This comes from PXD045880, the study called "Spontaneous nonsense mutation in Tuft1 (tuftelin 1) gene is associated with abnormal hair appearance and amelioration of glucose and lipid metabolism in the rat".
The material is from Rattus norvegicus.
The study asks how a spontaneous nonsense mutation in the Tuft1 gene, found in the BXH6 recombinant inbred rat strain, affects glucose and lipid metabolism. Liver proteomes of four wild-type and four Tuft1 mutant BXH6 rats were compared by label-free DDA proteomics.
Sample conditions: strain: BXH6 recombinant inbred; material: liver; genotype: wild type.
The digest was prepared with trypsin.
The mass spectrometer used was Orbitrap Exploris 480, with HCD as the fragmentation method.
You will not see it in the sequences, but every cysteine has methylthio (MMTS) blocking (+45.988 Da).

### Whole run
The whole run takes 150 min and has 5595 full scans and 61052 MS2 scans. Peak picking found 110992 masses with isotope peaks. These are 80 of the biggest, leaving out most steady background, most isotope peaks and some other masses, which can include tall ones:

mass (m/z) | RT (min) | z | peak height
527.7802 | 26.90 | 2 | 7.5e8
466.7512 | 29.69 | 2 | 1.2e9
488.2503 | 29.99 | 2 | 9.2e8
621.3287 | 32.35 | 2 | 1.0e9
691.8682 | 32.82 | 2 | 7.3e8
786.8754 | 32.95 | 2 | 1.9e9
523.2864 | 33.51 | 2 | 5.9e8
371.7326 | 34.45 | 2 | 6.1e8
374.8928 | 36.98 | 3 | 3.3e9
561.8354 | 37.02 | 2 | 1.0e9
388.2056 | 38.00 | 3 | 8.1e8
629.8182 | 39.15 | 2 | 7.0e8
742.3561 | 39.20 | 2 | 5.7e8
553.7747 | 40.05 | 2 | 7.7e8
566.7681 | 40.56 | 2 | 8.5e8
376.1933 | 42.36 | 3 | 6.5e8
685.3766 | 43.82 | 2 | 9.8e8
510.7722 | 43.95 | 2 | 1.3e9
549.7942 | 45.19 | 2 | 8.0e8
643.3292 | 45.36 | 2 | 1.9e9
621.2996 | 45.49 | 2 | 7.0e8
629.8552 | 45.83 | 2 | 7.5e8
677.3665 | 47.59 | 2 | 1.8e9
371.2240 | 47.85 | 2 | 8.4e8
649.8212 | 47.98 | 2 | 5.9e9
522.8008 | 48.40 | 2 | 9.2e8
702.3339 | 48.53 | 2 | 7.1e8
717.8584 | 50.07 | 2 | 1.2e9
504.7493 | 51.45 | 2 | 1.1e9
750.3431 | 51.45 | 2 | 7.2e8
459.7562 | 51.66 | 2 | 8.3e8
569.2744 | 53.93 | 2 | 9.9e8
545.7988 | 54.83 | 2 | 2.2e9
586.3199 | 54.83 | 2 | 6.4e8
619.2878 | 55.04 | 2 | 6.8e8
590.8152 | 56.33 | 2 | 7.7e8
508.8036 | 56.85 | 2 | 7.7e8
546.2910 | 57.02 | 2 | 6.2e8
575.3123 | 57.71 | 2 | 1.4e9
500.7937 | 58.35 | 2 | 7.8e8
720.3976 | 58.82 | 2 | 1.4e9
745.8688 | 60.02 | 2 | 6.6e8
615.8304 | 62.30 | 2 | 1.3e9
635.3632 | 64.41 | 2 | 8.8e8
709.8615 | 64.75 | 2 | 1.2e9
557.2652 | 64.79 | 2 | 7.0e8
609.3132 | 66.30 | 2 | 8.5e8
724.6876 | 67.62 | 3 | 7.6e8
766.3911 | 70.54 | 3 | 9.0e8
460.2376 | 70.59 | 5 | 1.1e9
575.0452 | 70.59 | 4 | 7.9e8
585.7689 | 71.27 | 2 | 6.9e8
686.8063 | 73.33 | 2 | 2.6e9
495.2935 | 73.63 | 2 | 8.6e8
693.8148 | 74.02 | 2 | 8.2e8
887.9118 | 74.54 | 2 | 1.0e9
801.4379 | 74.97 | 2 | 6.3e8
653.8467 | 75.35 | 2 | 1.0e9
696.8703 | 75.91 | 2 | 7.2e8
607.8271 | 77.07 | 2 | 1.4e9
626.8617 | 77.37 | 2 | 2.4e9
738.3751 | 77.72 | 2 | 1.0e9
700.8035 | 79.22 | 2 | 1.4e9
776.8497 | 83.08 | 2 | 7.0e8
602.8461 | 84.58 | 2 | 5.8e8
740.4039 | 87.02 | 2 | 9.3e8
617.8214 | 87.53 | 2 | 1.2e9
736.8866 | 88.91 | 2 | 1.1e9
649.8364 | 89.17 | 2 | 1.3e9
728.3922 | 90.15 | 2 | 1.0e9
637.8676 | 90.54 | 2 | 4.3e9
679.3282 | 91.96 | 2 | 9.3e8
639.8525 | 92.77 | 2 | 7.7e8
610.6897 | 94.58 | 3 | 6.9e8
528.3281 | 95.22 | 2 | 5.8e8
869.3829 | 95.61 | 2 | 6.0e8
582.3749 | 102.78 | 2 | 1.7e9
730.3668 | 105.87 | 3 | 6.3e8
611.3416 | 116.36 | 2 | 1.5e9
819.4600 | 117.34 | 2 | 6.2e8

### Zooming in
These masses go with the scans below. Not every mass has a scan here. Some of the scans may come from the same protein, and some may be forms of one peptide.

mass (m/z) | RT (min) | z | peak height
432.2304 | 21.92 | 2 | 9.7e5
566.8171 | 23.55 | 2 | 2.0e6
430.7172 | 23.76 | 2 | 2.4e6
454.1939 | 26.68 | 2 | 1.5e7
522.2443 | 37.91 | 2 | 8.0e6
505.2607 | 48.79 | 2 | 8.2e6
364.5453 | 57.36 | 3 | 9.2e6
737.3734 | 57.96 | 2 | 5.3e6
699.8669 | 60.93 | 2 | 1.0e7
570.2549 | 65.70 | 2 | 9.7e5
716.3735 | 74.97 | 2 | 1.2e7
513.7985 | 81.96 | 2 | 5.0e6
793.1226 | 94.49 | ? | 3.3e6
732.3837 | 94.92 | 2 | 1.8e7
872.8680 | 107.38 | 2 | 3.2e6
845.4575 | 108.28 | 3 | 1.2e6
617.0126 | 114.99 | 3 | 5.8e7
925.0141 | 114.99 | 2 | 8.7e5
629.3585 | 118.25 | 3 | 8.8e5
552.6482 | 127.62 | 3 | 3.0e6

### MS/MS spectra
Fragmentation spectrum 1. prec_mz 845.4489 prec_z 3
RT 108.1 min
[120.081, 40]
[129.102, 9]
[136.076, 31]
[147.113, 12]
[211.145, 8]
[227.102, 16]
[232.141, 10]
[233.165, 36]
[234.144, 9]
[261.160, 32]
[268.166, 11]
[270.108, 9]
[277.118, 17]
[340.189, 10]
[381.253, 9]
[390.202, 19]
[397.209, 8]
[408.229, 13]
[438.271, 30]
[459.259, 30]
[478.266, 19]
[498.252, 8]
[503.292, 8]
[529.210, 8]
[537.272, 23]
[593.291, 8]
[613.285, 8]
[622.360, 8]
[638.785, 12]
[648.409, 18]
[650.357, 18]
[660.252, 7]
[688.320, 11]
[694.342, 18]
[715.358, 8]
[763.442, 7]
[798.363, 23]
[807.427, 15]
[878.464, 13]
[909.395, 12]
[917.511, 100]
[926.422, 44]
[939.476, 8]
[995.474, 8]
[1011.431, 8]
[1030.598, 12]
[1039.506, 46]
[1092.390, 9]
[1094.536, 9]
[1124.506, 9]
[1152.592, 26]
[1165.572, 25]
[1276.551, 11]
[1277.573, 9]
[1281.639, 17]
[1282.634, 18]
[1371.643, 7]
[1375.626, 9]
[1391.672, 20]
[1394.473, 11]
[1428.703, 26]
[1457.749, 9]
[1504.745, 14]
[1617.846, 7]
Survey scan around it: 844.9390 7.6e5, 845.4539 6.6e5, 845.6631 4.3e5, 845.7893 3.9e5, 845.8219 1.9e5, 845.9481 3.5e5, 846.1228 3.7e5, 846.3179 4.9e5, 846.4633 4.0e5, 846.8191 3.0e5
Matches: {"GIPLPTGDTSPEPELLPGDPLPPPK": "90%"}
Protein: Eukaryotic translation initiation factor 3 subunit G (Eif3g, Q5RK09)
What each peak is:
y1-H2O 129.102
y1 147.113
b3 268.166
internal PGD 270.108
internal PEL 340.189
b4 381.253
y4 438.271
y9++ 459.259
y6 648.409
y7 763.442
y9 917.511
b10 939.476
y10 1030.598
b12 1165.572
b14 1391.672
b15 1504.745
b16 1617.846

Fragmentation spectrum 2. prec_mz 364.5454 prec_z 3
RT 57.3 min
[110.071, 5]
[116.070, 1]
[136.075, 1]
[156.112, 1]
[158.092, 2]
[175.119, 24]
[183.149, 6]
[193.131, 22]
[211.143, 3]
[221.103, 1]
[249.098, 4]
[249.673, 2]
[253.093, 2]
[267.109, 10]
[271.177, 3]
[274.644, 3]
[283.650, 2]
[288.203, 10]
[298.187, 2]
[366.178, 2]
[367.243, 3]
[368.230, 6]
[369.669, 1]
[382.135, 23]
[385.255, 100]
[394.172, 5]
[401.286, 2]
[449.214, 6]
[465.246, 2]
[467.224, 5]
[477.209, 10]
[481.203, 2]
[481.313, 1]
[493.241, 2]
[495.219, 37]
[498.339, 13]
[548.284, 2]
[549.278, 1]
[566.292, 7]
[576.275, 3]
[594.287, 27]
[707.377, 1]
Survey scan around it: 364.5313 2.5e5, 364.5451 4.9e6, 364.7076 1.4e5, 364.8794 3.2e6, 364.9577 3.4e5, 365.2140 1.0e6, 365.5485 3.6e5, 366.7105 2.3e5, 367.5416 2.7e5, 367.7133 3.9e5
Matches: {"EHDLVLPIR": "99%"}
Protein: Fatty acid synthase (Fasn, P12785)
What each peak is:
imm(H) 110.071
y1-NH3 158.092
y1 175.119
internal LP-CO 183.149
y3++ 193.131
internal LP 211.143
b2-H2O 249.098
y4++ 249.673
internal HD 253.093
b2 267.109
y2-NH3 271.177
y2 288.203
internal HDL 366.178
y3-H2O 367.243
y3-NH3 368.230
b3 382.135
y3 385.255
internal HDLV 465.246
a4 467.224
b4-H2O 477.209
y4-NH3 481.313
b4 495.219
y4 498.339
a5 566.292
b5-H2O 576.275
b5 594.287
b6 707.377

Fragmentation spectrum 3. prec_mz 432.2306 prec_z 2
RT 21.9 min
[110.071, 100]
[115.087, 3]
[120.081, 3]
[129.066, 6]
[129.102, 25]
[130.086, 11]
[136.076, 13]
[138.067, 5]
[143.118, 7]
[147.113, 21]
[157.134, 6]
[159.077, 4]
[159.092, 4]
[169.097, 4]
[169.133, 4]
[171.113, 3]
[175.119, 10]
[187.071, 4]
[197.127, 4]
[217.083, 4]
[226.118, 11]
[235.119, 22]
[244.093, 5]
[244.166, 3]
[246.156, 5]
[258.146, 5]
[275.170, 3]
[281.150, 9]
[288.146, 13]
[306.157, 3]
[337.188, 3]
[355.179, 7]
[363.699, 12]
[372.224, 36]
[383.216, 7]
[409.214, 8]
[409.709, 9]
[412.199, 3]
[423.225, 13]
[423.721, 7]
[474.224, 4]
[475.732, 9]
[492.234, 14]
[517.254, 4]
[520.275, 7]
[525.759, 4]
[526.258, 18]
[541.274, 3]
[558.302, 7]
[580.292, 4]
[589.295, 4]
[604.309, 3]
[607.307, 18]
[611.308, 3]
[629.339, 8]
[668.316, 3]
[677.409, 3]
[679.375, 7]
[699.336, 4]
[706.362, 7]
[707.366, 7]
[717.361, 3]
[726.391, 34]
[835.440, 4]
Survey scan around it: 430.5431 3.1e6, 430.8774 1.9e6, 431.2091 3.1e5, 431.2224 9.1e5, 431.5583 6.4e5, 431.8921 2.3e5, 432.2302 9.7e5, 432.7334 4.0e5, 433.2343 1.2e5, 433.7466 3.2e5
Matches: {"HPAWPQK": "99%"}
Protein: Collagen alpha-1(XVIII) chain (Col18a1, A0A8I6GLR1)
What each peak is:
imm(H) 110.071
y1-H2O 129.102
y1-NH3 130.086
y1 147.113
imm(W) 159.092
internal PA 169.097
internal PQ 226.118
b2 235.119
y2-NH3 258.146
y2 275.170
b3-H2O 288.146
b3 306.157
internal PAW 355.179
y6++ 363.699
y3 372.224
internal WPQ 412.199
precursor-H2O++ 423.225
precursor-NH3++ 423.721
b4-H2O 474.224
b4 492.234
y4-NH3 541.274
y4 558.302
b5 589.295
y5 629.339
b6-H2O 699.336
y6 726.391

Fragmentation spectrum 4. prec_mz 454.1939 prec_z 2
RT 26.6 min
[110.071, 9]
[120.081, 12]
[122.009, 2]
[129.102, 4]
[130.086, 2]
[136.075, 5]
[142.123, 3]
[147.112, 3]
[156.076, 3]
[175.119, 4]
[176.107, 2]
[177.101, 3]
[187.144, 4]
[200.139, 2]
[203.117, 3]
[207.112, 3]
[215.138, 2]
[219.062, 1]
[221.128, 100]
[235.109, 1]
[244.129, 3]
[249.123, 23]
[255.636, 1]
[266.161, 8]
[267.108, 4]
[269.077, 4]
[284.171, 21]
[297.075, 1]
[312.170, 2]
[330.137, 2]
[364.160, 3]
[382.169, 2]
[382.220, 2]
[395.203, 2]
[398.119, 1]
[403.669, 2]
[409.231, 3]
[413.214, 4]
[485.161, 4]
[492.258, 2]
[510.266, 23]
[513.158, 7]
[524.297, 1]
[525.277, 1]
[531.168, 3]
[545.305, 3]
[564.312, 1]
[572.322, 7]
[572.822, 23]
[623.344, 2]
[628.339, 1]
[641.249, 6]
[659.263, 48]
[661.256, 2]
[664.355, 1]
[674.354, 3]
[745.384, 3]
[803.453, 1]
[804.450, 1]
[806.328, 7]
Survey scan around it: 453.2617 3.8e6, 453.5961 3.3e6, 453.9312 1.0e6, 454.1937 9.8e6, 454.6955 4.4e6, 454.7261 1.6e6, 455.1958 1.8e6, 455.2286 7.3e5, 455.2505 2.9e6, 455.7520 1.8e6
Matches: {"TFCPEHK": "99%"}
Protein: Fatty acid synthase (Fasn, P12785)
What each peak is:
imm(H) 110.071
imm(F) 120.081
y1-H2O 129.102
y1-NH3 130.086
y1 147.112
a2 221.128
b2 249.123
y4++ 255.636
y2-H2O 266.161
internal EH 267.108
y2 284.171
y5++ 330.137
internal PEH 364.160
y3-H2O 395.203
b3 398.119
y6++ 403.669
y3 413.214
y4-H2O 492.258
y4 510.266
internal CPEH 513.158
y5-H2O 641.249
y5 659.263
y6 806.328

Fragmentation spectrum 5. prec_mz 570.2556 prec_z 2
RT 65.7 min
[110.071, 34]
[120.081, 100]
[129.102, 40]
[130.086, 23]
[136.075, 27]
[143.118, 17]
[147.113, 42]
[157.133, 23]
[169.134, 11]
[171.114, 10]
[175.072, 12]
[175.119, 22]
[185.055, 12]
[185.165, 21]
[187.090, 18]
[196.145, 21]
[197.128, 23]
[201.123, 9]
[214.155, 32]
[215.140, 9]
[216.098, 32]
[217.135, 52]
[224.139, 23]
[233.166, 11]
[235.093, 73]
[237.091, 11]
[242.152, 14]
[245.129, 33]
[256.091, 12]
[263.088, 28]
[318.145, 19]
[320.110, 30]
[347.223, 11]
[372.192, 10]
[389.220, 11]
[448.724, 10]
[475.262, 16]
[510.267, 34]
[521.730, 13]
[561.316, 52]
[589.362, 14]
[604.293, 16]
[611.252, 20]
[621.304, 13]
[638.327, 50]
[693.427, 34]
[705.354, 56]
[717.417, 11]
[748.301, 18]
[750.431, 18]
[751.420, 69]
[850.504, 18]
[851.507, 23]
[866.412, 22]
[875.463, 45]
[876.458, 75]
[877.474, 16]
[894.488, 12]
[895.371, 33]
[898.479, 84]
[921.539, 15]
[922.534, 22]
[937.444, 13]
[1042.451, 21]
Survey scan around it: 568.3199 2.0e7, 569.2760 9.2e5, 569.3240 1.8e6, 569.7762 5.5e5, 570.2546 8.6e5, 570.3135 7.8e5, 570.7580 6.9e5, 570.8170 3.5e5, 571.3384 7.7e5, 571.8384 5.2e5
Matches: {"DSACQLESLK": "90%"}
Protein: Ribonuclease inhibitor (Rnh1, P29315)
What each peak is:
y1-H2O 129.102
y1-NH3 130.086
y1 147.113
a2 175.072
b2-H2O 185.055
b3-H2O 256.091
y3 347.223
y5 589.362
y6 717.417
y7 866.412
y8 937.444
Another precursor seems to contribute: CLGLTEAQTR (2+), giving y1 175.119, b2 263.088, b3 320.110, y4 475.262, y6 705.354, y8 875.463

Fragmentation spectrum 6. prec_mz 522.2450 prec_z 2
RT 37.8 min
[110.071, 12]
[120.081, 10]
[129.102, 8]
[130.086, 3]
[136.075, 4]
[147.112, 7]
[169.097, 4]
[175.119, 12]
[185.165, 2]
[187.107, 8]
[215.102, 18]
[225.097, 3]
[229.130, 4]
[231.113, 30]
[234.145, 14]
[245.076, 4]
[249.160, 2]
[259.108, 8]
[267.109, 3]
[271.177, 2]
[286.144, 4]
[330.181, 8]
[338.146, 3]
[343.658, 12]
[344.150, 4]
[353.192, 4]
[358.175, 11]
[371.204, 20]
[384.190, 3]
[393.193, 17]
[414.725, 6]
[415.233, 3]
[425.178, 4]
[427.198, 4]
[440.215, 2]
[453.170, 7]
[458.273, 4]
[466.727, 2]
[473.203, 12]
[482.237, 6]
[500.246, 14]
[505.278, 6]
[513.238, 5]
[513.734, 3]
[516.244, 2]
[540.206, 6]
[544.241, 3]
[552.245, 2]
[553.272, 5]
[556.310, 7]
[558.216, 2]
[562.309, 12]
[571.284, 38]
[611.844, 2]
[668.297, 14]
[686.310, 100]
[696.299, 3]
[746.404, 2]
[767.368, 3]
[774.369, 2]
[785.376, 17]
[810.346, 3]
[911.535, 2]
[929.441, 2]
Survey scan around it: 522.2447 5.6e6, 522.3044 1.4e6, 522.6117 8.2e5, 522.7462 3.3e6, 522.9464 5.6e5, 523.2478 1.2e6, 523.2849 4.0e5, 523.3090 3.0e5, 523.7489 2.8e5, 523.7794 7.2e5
Matches: {"[Gln->pyro-Glu]-QFVDAEHSK": "99%"}
Protein: Fatty acid synthase (Fasn, P12785)
What each peak is:
imm(H) 110.071
imm(F) 120.081
y1-H2O 129.102
y1-NH3 130.086
y1 147.112
internal VD-CO 187.107
internal VD 215.102
internal HS 225.097
a2 231.113
y2 234.145
b2 259.108
internal EH 267.109
y5++ 286.144
a3 330.181
internal AEH 338.146
y6++ 343.658
y3-H2O 353.192
b3 358.175
y3 371.204
y7-H2O++ 384.190
y7++ 393.193
internal AEHS 425.178
internal DAEH 453.170
y8++ 466.727
b4 473.203
y4-H2O 482.237
y4 500.246
precursor-H2O++ 513.238
precursor-NH3++ 513.734
a5 516.244
b5 544.241
y5-H2O 553.272
y5 571.284
y6-H2O 668.297
y6 686.310
y7-H2O 767.368
y7 785.376
b7 810.346

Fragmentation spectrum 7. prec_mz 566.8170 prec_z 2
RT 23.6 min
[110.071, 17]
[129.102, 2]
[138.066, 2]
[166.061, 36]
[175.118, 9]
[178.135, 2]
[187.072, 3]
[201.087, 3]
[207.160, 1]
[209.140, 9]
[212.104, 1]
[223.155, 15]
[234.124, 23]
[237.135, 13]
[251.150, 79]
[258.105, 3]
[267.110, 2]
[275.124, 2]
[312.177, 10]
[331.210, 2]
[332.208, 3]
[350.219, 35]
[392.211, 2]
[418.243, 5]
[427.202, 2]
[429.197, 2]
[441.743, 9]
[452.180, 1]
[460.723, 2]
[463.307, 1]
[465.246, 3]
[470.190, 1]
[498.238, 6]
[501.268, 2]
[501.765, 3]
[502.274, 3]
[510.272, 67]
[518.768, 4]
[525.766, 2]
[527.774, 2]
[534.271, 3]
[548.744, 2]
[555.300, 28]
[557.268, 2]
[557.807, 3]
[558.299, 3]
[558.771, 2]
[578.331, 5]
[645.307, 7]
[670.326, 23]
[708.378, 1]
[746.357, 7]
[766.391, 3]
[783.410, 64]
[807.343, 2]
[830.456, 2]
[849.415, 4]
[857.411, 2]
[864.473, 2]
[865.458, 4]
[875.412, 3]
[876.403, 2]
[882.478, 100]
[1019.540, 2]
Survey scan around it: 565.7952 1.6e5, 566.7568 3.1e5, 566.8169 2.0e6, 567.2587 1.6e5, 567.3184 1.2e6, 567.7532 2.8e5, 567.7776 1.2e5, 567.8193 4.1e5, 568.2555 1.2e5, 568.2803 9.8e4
Matches: {"IHVIDHSGVR": "99%"}
Protein: Tubulin-folding cofactor B (Tbcb, Q1RP74)
What each peak is:
imm(H) 110.071
y1 175.118
internal HV-CO 209.140
a2 223.155
internal HV 237.135
b2 251.150
y3 331.210
b3-H2O 332.208
b3 350.219
y7++ 392.211
y4 418.243
y8++ 441.743
b4 463.307
internal HVID 465.246
y9-H2O++ 501.268
y9-NH3++ 501.765
y9++ 510.272
y5 555.300
precursor-H2O++ 557.807
precursor-NH3++ 558.299
b5 578.331
y6 670.326
y7-NH3 766.391
y7 783.410
y8-H2O 864.473
y8-NH3 865.458
y8 882.478
y9 1019.540
Another precursor seems to contribute: EGAETFADHR (2+), giving b2 187.072, y2 312.177, y3 427.202, y4 498.238, y5 645.307, y6 746.357

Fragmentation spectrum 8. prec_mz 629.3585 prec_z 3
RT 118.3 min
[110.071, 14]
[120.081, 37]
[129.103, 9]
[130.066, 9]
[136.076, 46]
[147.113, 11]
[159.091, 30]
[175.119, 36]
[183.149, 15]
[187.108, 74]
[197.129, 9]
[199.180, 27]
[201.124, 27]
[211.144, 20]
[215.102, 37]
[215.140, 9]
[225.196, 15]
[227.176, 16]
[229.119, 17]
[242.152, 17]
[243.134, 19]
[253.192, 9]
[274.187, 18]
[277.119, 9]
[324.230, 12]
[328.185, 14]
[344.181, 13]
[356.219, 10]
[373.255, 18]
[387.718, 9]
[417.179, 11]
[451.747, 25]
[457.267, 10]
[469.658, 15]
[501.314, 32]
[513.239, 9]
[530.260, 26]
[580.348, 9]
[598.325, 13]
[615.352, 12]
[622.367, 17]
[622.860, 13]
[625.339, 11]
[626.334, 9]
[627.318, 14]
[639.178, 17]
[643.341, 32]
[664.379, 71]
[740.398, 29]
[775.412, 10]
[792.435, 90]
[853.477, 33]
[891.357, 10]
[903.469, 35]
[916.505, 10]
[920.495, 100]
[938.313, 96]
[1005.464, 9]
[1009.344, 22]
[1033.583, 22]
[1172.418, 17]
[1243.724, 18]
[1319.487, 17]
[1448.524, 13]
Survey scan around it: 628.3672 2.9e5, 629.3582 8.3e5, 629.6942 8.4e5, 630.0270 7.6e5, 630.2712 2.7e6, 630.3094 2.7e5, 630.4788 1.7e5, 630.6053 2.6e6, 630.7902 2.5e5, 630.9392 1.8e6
Matches: {"WTELLPLIQQYQVVR": "99%"}
Protein: Ribonuclease inhibitor (Rnh1, P29315)
What each peak is:
imm(Y) 136.076
imm(W) 159.091
y1 175.119
internal LP-CO 183.149
internal LL-CO 199.180
internal LP 211.144
internal EL-CO 215.140
internal LL 227.176
internal IQ 242.152
internal EL 243.134
y2 274.187
internal LLP 324.230
internal TEL 344.181
internal ELL 356.219
y3 373.255
b3 417.179
internal TELL 457.267
y4 501.314
b4 530.260
internal PLIQQ 580.348
a5 615.352
y10++ 622.367
b5-H2O 625.339
b5 643.341
y5 664.379
b6 740.398
y6-NH3 775.412
y6 792.435
b7 853.477
y7-NH3 903.469
y7 920.495
y8 1033.583
y10 1243.724

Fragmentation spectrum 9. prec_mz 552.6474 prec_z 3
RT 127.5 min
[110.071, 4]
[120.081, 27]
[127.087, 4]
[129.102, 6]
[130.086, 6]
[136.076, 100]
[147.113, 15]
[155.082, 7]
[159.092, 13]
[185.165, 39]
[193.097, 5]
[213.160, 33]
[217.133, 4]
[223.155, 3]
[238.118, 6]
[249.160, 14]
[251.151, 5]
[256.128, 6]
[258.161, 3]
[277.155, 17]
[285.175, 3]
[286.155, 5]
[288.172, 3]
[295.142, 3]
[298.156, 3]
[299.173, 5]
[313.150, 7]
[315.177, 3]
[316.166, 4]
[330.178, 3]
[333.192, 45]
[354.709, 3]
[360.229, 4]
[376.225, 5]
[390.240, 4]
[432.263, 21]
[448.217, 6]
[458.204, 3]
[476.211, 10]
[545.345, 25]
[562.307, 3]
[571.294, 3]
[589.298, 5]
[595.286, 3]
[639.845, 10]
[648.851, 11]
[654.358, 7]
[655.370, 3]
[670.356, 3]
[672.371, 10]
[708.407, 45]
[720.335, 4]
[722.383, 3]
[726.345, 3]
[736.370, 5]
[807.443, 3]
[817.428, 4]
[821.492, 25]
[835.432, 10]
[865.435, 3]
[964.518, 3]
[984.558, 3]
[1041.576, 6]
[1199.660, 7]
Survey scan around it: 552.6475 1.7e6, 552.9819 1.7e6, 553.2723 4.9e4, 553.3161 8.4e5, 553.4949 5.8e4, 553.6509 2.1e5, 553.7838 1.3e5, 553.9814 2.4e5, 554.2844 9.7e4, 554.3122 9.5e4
Matches: {"VLFPGTGYLYLVWK": "99%"}
Protein: Fatty acid synthase (Fasn, P12785)
What each peak is:
imm(F) 120.081
internal PG-CO 127.087
y1-H2O 129.102
y1-NH3 130.086
imm(Y) 136.076
y1 147.113
internal PG 155.082
imm(W) 159.092
a2 185.165
b2 213.160
internal PGT-H2O 238.118
internal YL-CO 249.160
internal PGT 256.128
internal VW-CO 258.161
internal YL 277.155
internal VW 286.155
internal PGTG 313.150
y2-NH3 316.166
y2 333.192
y5++ 354.709
b3 360.229
internal YLV 376.225
internal LYL 390.240
y3 432.263
internal PGTGY 476.211
y4 545.345
internal YLVW 562.307
internal PGTGYL 589.298
y11-H2O++ 639.845
y11++ 648.851
b7-H2O 654.358
b7 672.371
y5 708.407
y12++ 722.383
a8 807.443
b8-H2O 817.428
y6 821.492
b8 835.432
y7 984.558
y8 1041.576

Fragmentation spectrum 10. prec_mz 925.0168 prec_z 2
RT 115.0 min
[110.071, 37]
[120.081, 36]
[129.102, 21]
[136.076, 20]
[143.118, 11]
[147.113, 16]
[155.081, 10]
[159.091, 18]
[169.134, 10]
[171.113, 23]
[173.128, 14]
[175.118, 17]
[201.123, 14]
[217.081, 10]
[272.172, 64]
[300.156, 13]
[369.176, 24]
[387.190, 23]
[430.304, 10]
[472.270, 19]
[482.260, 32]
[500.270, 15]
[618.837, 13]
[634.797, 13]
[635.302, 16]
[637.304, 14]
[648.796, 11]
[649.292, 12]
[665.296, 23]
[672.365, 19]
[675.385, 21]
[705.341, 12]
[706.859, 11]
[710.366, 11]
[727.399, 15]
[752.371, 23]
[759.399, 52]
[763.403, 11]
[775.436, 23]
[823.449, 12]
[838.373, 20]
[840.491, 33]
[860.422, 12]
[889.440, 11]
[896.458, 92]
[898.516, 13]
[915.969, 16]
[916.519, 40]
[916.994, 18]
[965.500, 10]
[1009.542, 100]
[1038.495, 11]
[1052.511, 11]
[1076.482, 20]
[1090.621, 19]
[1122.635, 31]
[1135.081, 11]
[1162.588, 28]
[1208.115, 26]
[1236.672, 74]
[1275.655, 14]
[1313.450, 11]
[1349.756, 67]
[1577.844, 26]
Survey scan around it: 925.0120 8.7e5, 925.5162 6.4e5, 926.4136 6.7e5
Matches: {"GLESIINIIHSSLAEPR": "99%"}
Protein: Fatty acid synthase (Fasn, P12785)
What each peak is:
imm(H) 110.071
a2 143.118
b2 171.113
internal SI-CO 173.128
y1 175.118
internal SI 201.123
internal ES 217.081
y2 272.172
b3 300.156
b4-H2O 369.176
b4 387.190
b5-H2O 482.260
b5 500.270
y11++ 618.837
y6 672.365
y12++ 675.385
b7-NH3 710.366
b7 727.399
y7 759.399
y14++ 775.436
b8-NH3 823.449
b8 840.491
y8 896.458
y9 1009.542
b10 1090.621
y10 1122.635
y11 1236.672
y12 1349.756
b15 1577.844

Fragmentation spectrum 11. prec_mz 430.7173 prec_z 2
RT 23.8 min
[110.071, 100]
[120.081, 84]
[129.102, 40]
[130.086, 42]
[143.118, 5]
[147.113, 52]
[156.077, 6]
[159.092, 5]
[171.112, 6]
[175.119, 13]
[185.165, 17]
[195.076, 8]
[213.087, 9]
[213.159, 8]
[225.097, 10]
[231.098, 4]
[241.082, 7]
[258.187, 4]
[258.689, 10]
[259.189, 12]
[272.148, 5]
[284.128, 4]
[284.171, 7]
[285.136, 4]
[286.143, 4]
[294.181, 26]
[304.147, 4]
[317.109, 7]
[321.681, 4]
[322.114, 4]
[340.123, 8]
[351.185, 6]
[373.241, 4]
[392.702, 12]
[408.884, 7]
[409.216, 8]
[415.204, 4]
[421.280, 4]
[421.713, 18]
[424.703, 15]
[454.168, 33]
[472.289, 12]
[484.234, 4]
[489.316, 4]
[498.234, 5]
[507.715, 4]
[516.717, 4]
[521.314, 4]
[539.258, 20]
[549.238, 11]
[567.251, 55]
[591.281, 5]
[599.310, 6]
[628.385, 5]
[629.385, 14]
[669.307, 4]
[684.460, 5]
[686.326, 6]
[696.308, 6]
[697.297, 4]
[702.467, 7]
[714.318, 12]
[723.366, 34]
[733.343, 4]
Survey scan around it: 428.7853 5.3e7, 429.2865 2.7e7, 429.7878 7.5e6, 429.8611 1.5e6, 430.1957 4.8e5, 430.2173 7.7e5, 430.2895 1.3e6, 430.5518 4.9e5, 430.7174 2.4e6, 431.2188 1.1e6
Matches: {"HSDNLFK": "99%"}
Protein: Syndecan-2 (Sdc2, P34900)
What each peak is:
imm(H) 110.071
imm(F) 120.081
y1-H2O 129.102
y1-NH3 130.086
y1 147.113
b2 225.097
b5++ 284.128
y2 294.181
internal SDN 317.109
b3-H2O 322.114
b3 340.123
precursor-H2O++ 421.713
b4 454.168
a5 539.258
b5-H2O 549.238
b5 567.251
a6 686.326
b6-H2O 696.308
b6-NH3 697.297
b6 714.318
y6 723.366

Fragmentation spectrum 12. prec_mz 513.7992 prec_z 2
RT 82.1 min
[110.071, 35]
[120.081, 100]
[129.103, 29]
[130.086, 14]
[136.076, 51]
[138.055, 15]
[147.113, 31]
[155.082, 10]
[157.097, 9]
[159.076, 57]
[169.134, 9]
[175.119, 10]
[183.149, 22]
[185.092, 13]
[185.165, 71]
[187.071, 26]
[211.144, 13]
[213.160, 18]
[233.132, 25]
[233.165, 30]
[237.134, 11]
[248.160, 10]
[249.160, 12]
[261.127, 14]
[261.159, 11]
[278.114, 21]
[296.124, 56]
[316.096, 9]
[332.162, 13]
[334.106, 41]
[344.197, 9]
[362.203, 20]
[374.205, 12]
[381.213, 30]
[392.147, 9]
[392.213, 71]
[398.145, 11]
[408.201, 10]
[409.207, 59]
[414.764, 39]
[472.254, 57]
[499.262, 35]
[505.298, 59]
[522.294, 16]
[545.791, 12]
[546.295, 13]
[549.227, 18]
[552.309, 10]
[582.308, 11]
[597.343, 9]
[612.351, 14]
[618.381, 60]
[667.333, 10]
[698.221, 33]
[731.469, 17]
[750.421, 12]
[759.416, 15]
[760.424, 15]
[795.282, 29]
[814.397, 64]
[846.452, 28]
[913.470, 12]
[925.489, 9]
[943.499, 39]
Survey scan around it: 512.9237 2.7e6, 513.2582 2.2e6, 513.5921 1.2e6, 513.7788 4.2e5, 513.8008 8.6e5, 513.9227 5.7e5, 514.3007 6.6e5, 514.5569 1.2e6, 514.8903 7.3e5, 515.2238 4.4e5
Matches: {"[Gln->pyro-Glu]-QSPLLIGSTK": "99%"}
Protein: Fatty acid synthase (Fasn, P12785)
What each peak is:
y1-H2O 129.103
y1-NH3 130.086
y1 147.113
y2 248.160
b3-H2O 278.114
b3 296.124
y4-H2O 374.205
a4 381.213
y4 392.213
b4 409.207
y8++ 414.764
y5 505.298
b5 522.294
y6 618.381
y7 731.469
Another precursor seems to contribute: DAM[Oxidation]LFPSFIHSQK (3+), giving b2 187.071, b3 334.106, y3 362.203, y4 499.262, y6 759.416, y7 846.452, y8 943.499

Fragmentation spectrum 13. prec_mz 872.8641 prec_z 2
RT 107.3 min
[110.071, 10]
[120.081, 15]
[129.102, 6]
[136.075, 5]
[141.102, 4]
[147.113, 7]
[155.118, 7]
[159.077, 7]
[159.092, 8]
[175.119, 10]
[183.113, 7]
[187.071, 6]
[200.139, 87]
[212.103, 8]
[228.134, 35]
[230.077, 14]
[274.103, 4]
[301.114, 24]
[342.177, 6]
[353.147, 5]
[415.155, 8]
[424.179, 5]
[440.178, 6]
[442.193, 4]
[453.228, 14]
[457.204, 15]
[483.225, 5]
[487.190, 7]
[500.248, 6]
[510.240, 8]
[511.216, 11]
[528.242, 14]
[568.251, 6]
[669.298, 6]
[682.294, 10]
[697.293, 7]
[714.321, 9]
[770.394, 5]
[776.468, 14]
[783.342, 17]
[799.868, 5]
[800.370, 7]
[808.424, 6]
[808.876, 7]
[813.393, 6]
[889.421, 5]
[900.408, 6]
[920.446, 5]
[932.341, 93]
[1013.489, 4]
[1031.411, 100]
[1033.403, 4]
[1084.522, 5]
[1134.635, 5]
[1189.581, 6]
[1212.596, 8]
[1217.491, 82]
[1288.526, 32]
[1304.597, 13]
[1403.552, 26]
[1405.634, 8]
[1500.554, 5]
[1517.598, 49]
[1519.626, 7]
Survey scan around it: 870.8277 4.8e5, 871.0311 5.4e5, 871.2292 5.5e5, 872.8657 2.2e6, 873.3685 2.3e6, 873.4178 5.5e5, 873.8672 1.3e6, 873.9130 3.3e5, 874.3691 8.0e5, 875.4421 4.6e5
Matches: {"NINDAWVCTNDMFR": "99%"}
Protein: Nuclear transport factor 2 (Nutf2, P61972)
What each peak is:
imm(F) 120.081
internal DA-CO 159.077
imm(W) 159.092
y1 175.119
internal DA 187.071
a2 200.139
b2 228.134
internal ND 230.077
internal NDA 301.114
b3 342.177
b4-NH3 440.178
y3 453.228
b4 457.204
internal NDAW 487.190
a5 500.248
b5-NH3 511.216
b5 528.242
y4 568.251
y5 682.294
b6-NH3 697.293
b6 714.321
y6 783.342
b7 813.393
y7 932.341
y8 1031.411
y9 1217.491
y10 1288.526
y11 1403.552
y12 1517.598

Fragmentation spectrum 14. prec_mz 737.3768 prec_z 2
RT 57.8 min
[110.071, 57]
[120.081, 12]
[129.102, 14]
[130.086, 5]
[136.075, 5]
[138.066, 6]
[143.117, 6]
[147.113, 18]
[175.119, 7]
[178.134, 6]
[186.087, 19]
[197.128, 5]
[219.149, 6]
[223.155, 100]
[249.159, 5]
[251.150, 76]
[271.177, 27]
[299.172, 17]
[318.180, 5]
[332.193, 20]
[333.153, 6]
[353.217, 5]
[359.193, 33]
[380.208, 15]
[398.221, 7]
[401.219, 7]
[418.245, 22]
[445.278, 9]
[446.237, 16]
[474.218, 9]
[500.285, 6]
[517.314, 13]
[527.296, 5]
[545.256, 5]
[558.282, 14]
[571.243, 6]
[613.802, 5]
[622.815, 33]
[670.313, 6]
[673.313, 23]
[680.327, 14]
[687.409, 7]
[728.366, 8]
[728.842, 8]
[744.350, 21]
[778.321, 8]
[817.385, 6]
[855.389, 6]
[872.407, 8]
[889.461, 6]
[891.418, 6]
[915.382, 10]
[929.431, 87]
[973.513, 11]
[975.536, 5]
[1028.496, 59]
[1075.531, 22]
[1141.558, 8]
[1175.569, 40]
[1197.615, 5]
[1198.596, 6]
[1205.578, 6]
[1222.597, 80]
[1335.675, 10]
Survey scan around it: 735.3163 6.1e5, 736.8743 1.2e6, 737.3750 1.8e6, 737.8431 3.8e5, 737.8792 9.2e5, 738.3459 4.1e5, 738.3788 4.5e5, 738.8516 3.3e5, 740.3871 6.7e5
Matches: {"GAGLFVGQAGAADPDK": "99%"}
Protein: Collagen alpha-1(XVIII) chain (Col18a1, A0A8I6GLR1)
What each peak is:
imm(F) 120.081
y1-H2O 129.102
y1-NH3 130.086
y1 147.113
b3 186.087
a4 271.177
b4 299.172
internal GLF 318.180
y3 359.193
a5 418.245
b5 446.237
y4 474.218
b6-H2O 527.296
y5 545.256
y7 673.313
precursor-H2O++ 728.366
y8 744.350
y9-NH3 855.389
y9 872.407
y10 929.431
y11 1028.496
y12 1175.569

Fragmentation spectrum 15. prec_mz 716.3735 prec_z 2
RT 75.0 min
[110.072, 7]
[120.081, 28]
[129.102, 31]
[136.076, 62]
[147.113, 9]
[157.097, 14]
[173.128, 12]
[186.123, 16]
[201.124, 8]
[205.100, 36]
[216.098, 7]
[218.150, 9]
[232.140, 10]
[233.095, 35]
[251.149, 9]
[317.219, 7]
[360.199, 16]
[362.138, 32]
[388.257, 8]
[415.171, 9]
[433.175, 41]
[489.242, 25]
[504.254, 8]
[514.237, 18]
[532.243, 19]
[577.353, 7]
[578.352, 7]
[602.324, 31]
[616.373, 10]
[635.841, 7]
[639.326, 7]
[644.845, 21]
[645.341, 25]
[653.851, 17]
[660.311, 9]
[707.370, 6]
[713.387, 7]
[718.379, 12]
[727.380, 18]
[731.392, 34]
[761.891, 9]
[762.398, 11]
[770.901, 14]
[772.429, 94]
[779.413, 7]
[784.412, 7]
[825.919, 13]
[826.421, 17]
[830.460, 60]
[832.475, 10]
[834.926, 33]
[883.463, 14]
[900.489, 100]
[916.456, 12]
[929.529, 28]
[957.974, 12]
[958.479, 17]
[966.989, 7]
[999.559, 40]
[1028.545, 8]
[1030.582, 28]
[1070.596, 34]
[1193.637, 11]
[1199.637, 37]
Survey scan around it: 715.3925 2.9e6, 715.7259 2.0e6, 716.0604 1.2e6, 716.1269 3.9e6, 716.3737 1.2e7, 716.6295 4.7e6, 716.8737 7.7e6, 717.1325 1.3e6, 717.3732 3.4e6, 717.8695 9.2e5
Matches: {"TMEAVQGLLEQGR": "99%"}
Protein: Fatty acid synthase (Fasn, P12785)
What each peak is:
a2 205.100
y2 232.140
b2 233.095
y3 360.199
b3 362.138
b4 433.175
y4 489.242
b5-H2O 514.237
b5 532.243
y5 602.324
y7 772.429
y8-NH3 883.463
y8 900.489
y9 999.559
y10 1070.596
y11 1199.637

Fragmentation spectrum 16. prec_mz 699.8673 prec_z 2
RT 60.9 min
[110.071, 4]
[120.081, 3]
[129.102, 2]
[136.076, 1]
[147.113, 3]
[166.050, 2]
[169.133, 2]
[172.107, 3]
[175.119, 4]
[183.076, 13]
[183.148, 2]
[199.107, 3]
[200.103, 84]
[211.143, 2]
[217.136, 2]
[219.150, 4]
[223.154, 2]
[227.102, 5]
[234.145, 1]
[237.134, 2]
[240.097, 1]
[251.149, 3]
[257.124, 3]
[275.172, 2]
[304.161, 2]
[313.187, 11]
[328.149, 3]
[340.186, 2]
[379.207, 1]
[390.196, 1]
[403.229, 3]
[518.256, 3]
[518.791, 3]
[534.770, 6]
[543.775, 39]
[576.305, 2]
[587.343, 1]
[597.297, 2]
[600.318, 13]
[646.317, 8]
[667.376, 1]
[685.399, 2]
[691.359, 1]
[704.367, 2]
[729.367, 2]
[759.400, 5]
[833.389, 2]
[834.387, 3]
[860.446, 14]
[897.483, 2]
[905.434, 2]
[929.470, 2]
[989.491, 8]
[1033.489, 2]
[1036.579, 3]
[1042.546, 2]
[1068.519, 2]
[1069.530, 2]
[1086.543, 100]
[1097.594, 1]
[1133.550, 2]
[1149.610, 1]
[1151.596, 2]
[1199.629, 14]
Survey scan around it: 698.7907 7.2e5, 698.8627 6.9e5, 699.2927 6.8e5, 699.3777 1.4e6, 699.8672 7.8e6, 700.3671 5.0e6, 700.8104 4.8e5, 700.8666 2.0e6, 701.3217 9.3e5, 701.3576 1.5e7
Matches: {"AQLPETIQDVER": "99%"}
Protein: Solute carrier family 22 member 7 (Slc22a7, Q5RLM2)
What each peak is:
a2 172.107
y1 175.119
b2-NH3 183.076
internal LP-CO 183.148
internal PE-CO 199.107
b2 200.103
internal LP 211.143
internal PE 227.102
y2 304.161
b3 313.187
internal PET 328.149
internal LPE 340.186
y3 403.229
y4 518.256
y9-H2O++ 534.770
y9++ 543.775
y10++ 600.318
y5 646.317
y6 759.400
y7 860.446
y8 989.491
y9 1086.543
y10 1199.629

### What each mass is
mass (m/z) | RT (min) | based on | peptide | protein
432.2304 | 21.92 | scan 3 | HPAWPQK | Col18a1
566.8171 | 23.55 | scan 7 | IHVIDHSGVR | Tbcb
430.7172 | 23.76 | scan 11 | HSDNLFK | Sdc2
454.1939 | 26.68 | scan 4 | TFCPEHK | Fasn
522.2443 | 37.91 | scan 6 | [Gln->pyro-Glu]-QFVDAEHSK | Fasn
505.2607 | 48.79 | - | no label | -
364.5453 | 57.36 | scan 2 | EHDLVLPIR | Fasn
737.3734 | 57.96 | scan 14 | GAGLFVGQAGAADPDK | Col18a1
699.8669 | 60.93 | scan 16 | AQLPETIQDVER | Slc22a7
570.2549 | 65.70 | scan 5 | DSACQLESLK | Rnh1
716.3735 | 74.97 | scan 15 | TMEAVQGLLEQGR | Fasn
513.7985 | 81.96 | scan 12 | [Gln->pyro-Glu]-QSPLLIGSTK | Fasn
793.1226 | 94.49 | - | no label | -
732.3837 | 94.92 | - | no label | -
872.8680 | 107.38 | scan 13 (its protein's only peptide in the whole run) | NINDAWVCTNDMFR | Nutf2 (rests on one peptide)
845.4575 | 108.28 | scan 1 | GIPLPTGDTSPEPELLPGDPLPPPK | Eif3g
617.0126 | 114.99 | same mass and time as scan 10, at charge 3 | GLESIINIIHSSLAEPR | Fasn
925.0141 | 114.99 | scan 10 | GLESIINIIHSSLAEPR | Fasn
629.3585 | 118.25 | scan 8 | WTELLPLIQQYQVVR | Rnh1
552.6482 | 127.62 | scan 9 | VLFPGTGYLYLVWK | Fasn

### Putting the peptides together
- Scans 2, 4, 6, 9, 10, 12 and 15: 7 peptides of Fatty acid synthase (Fasn, P12785). These scans cover residues 317-326, 430-442, 884-897, 1873-1879, 2164-2172, 2368-2376 and 2483-2499 of its 2505 residues.
- Scans 3 and 14: 2 peptides of Collagen alpha-1(XVIII) chain (Col18a1, A0A8I6GLR1). These scans cover residues 657-672 and 1712-1718 of its 1785 residues.
- Scans 5 and 8: 2 peptides of Ribonuclease inhibitor (Rnh1, P29315). These scans cover residues 15-29 and 191-200 of its 456 residues.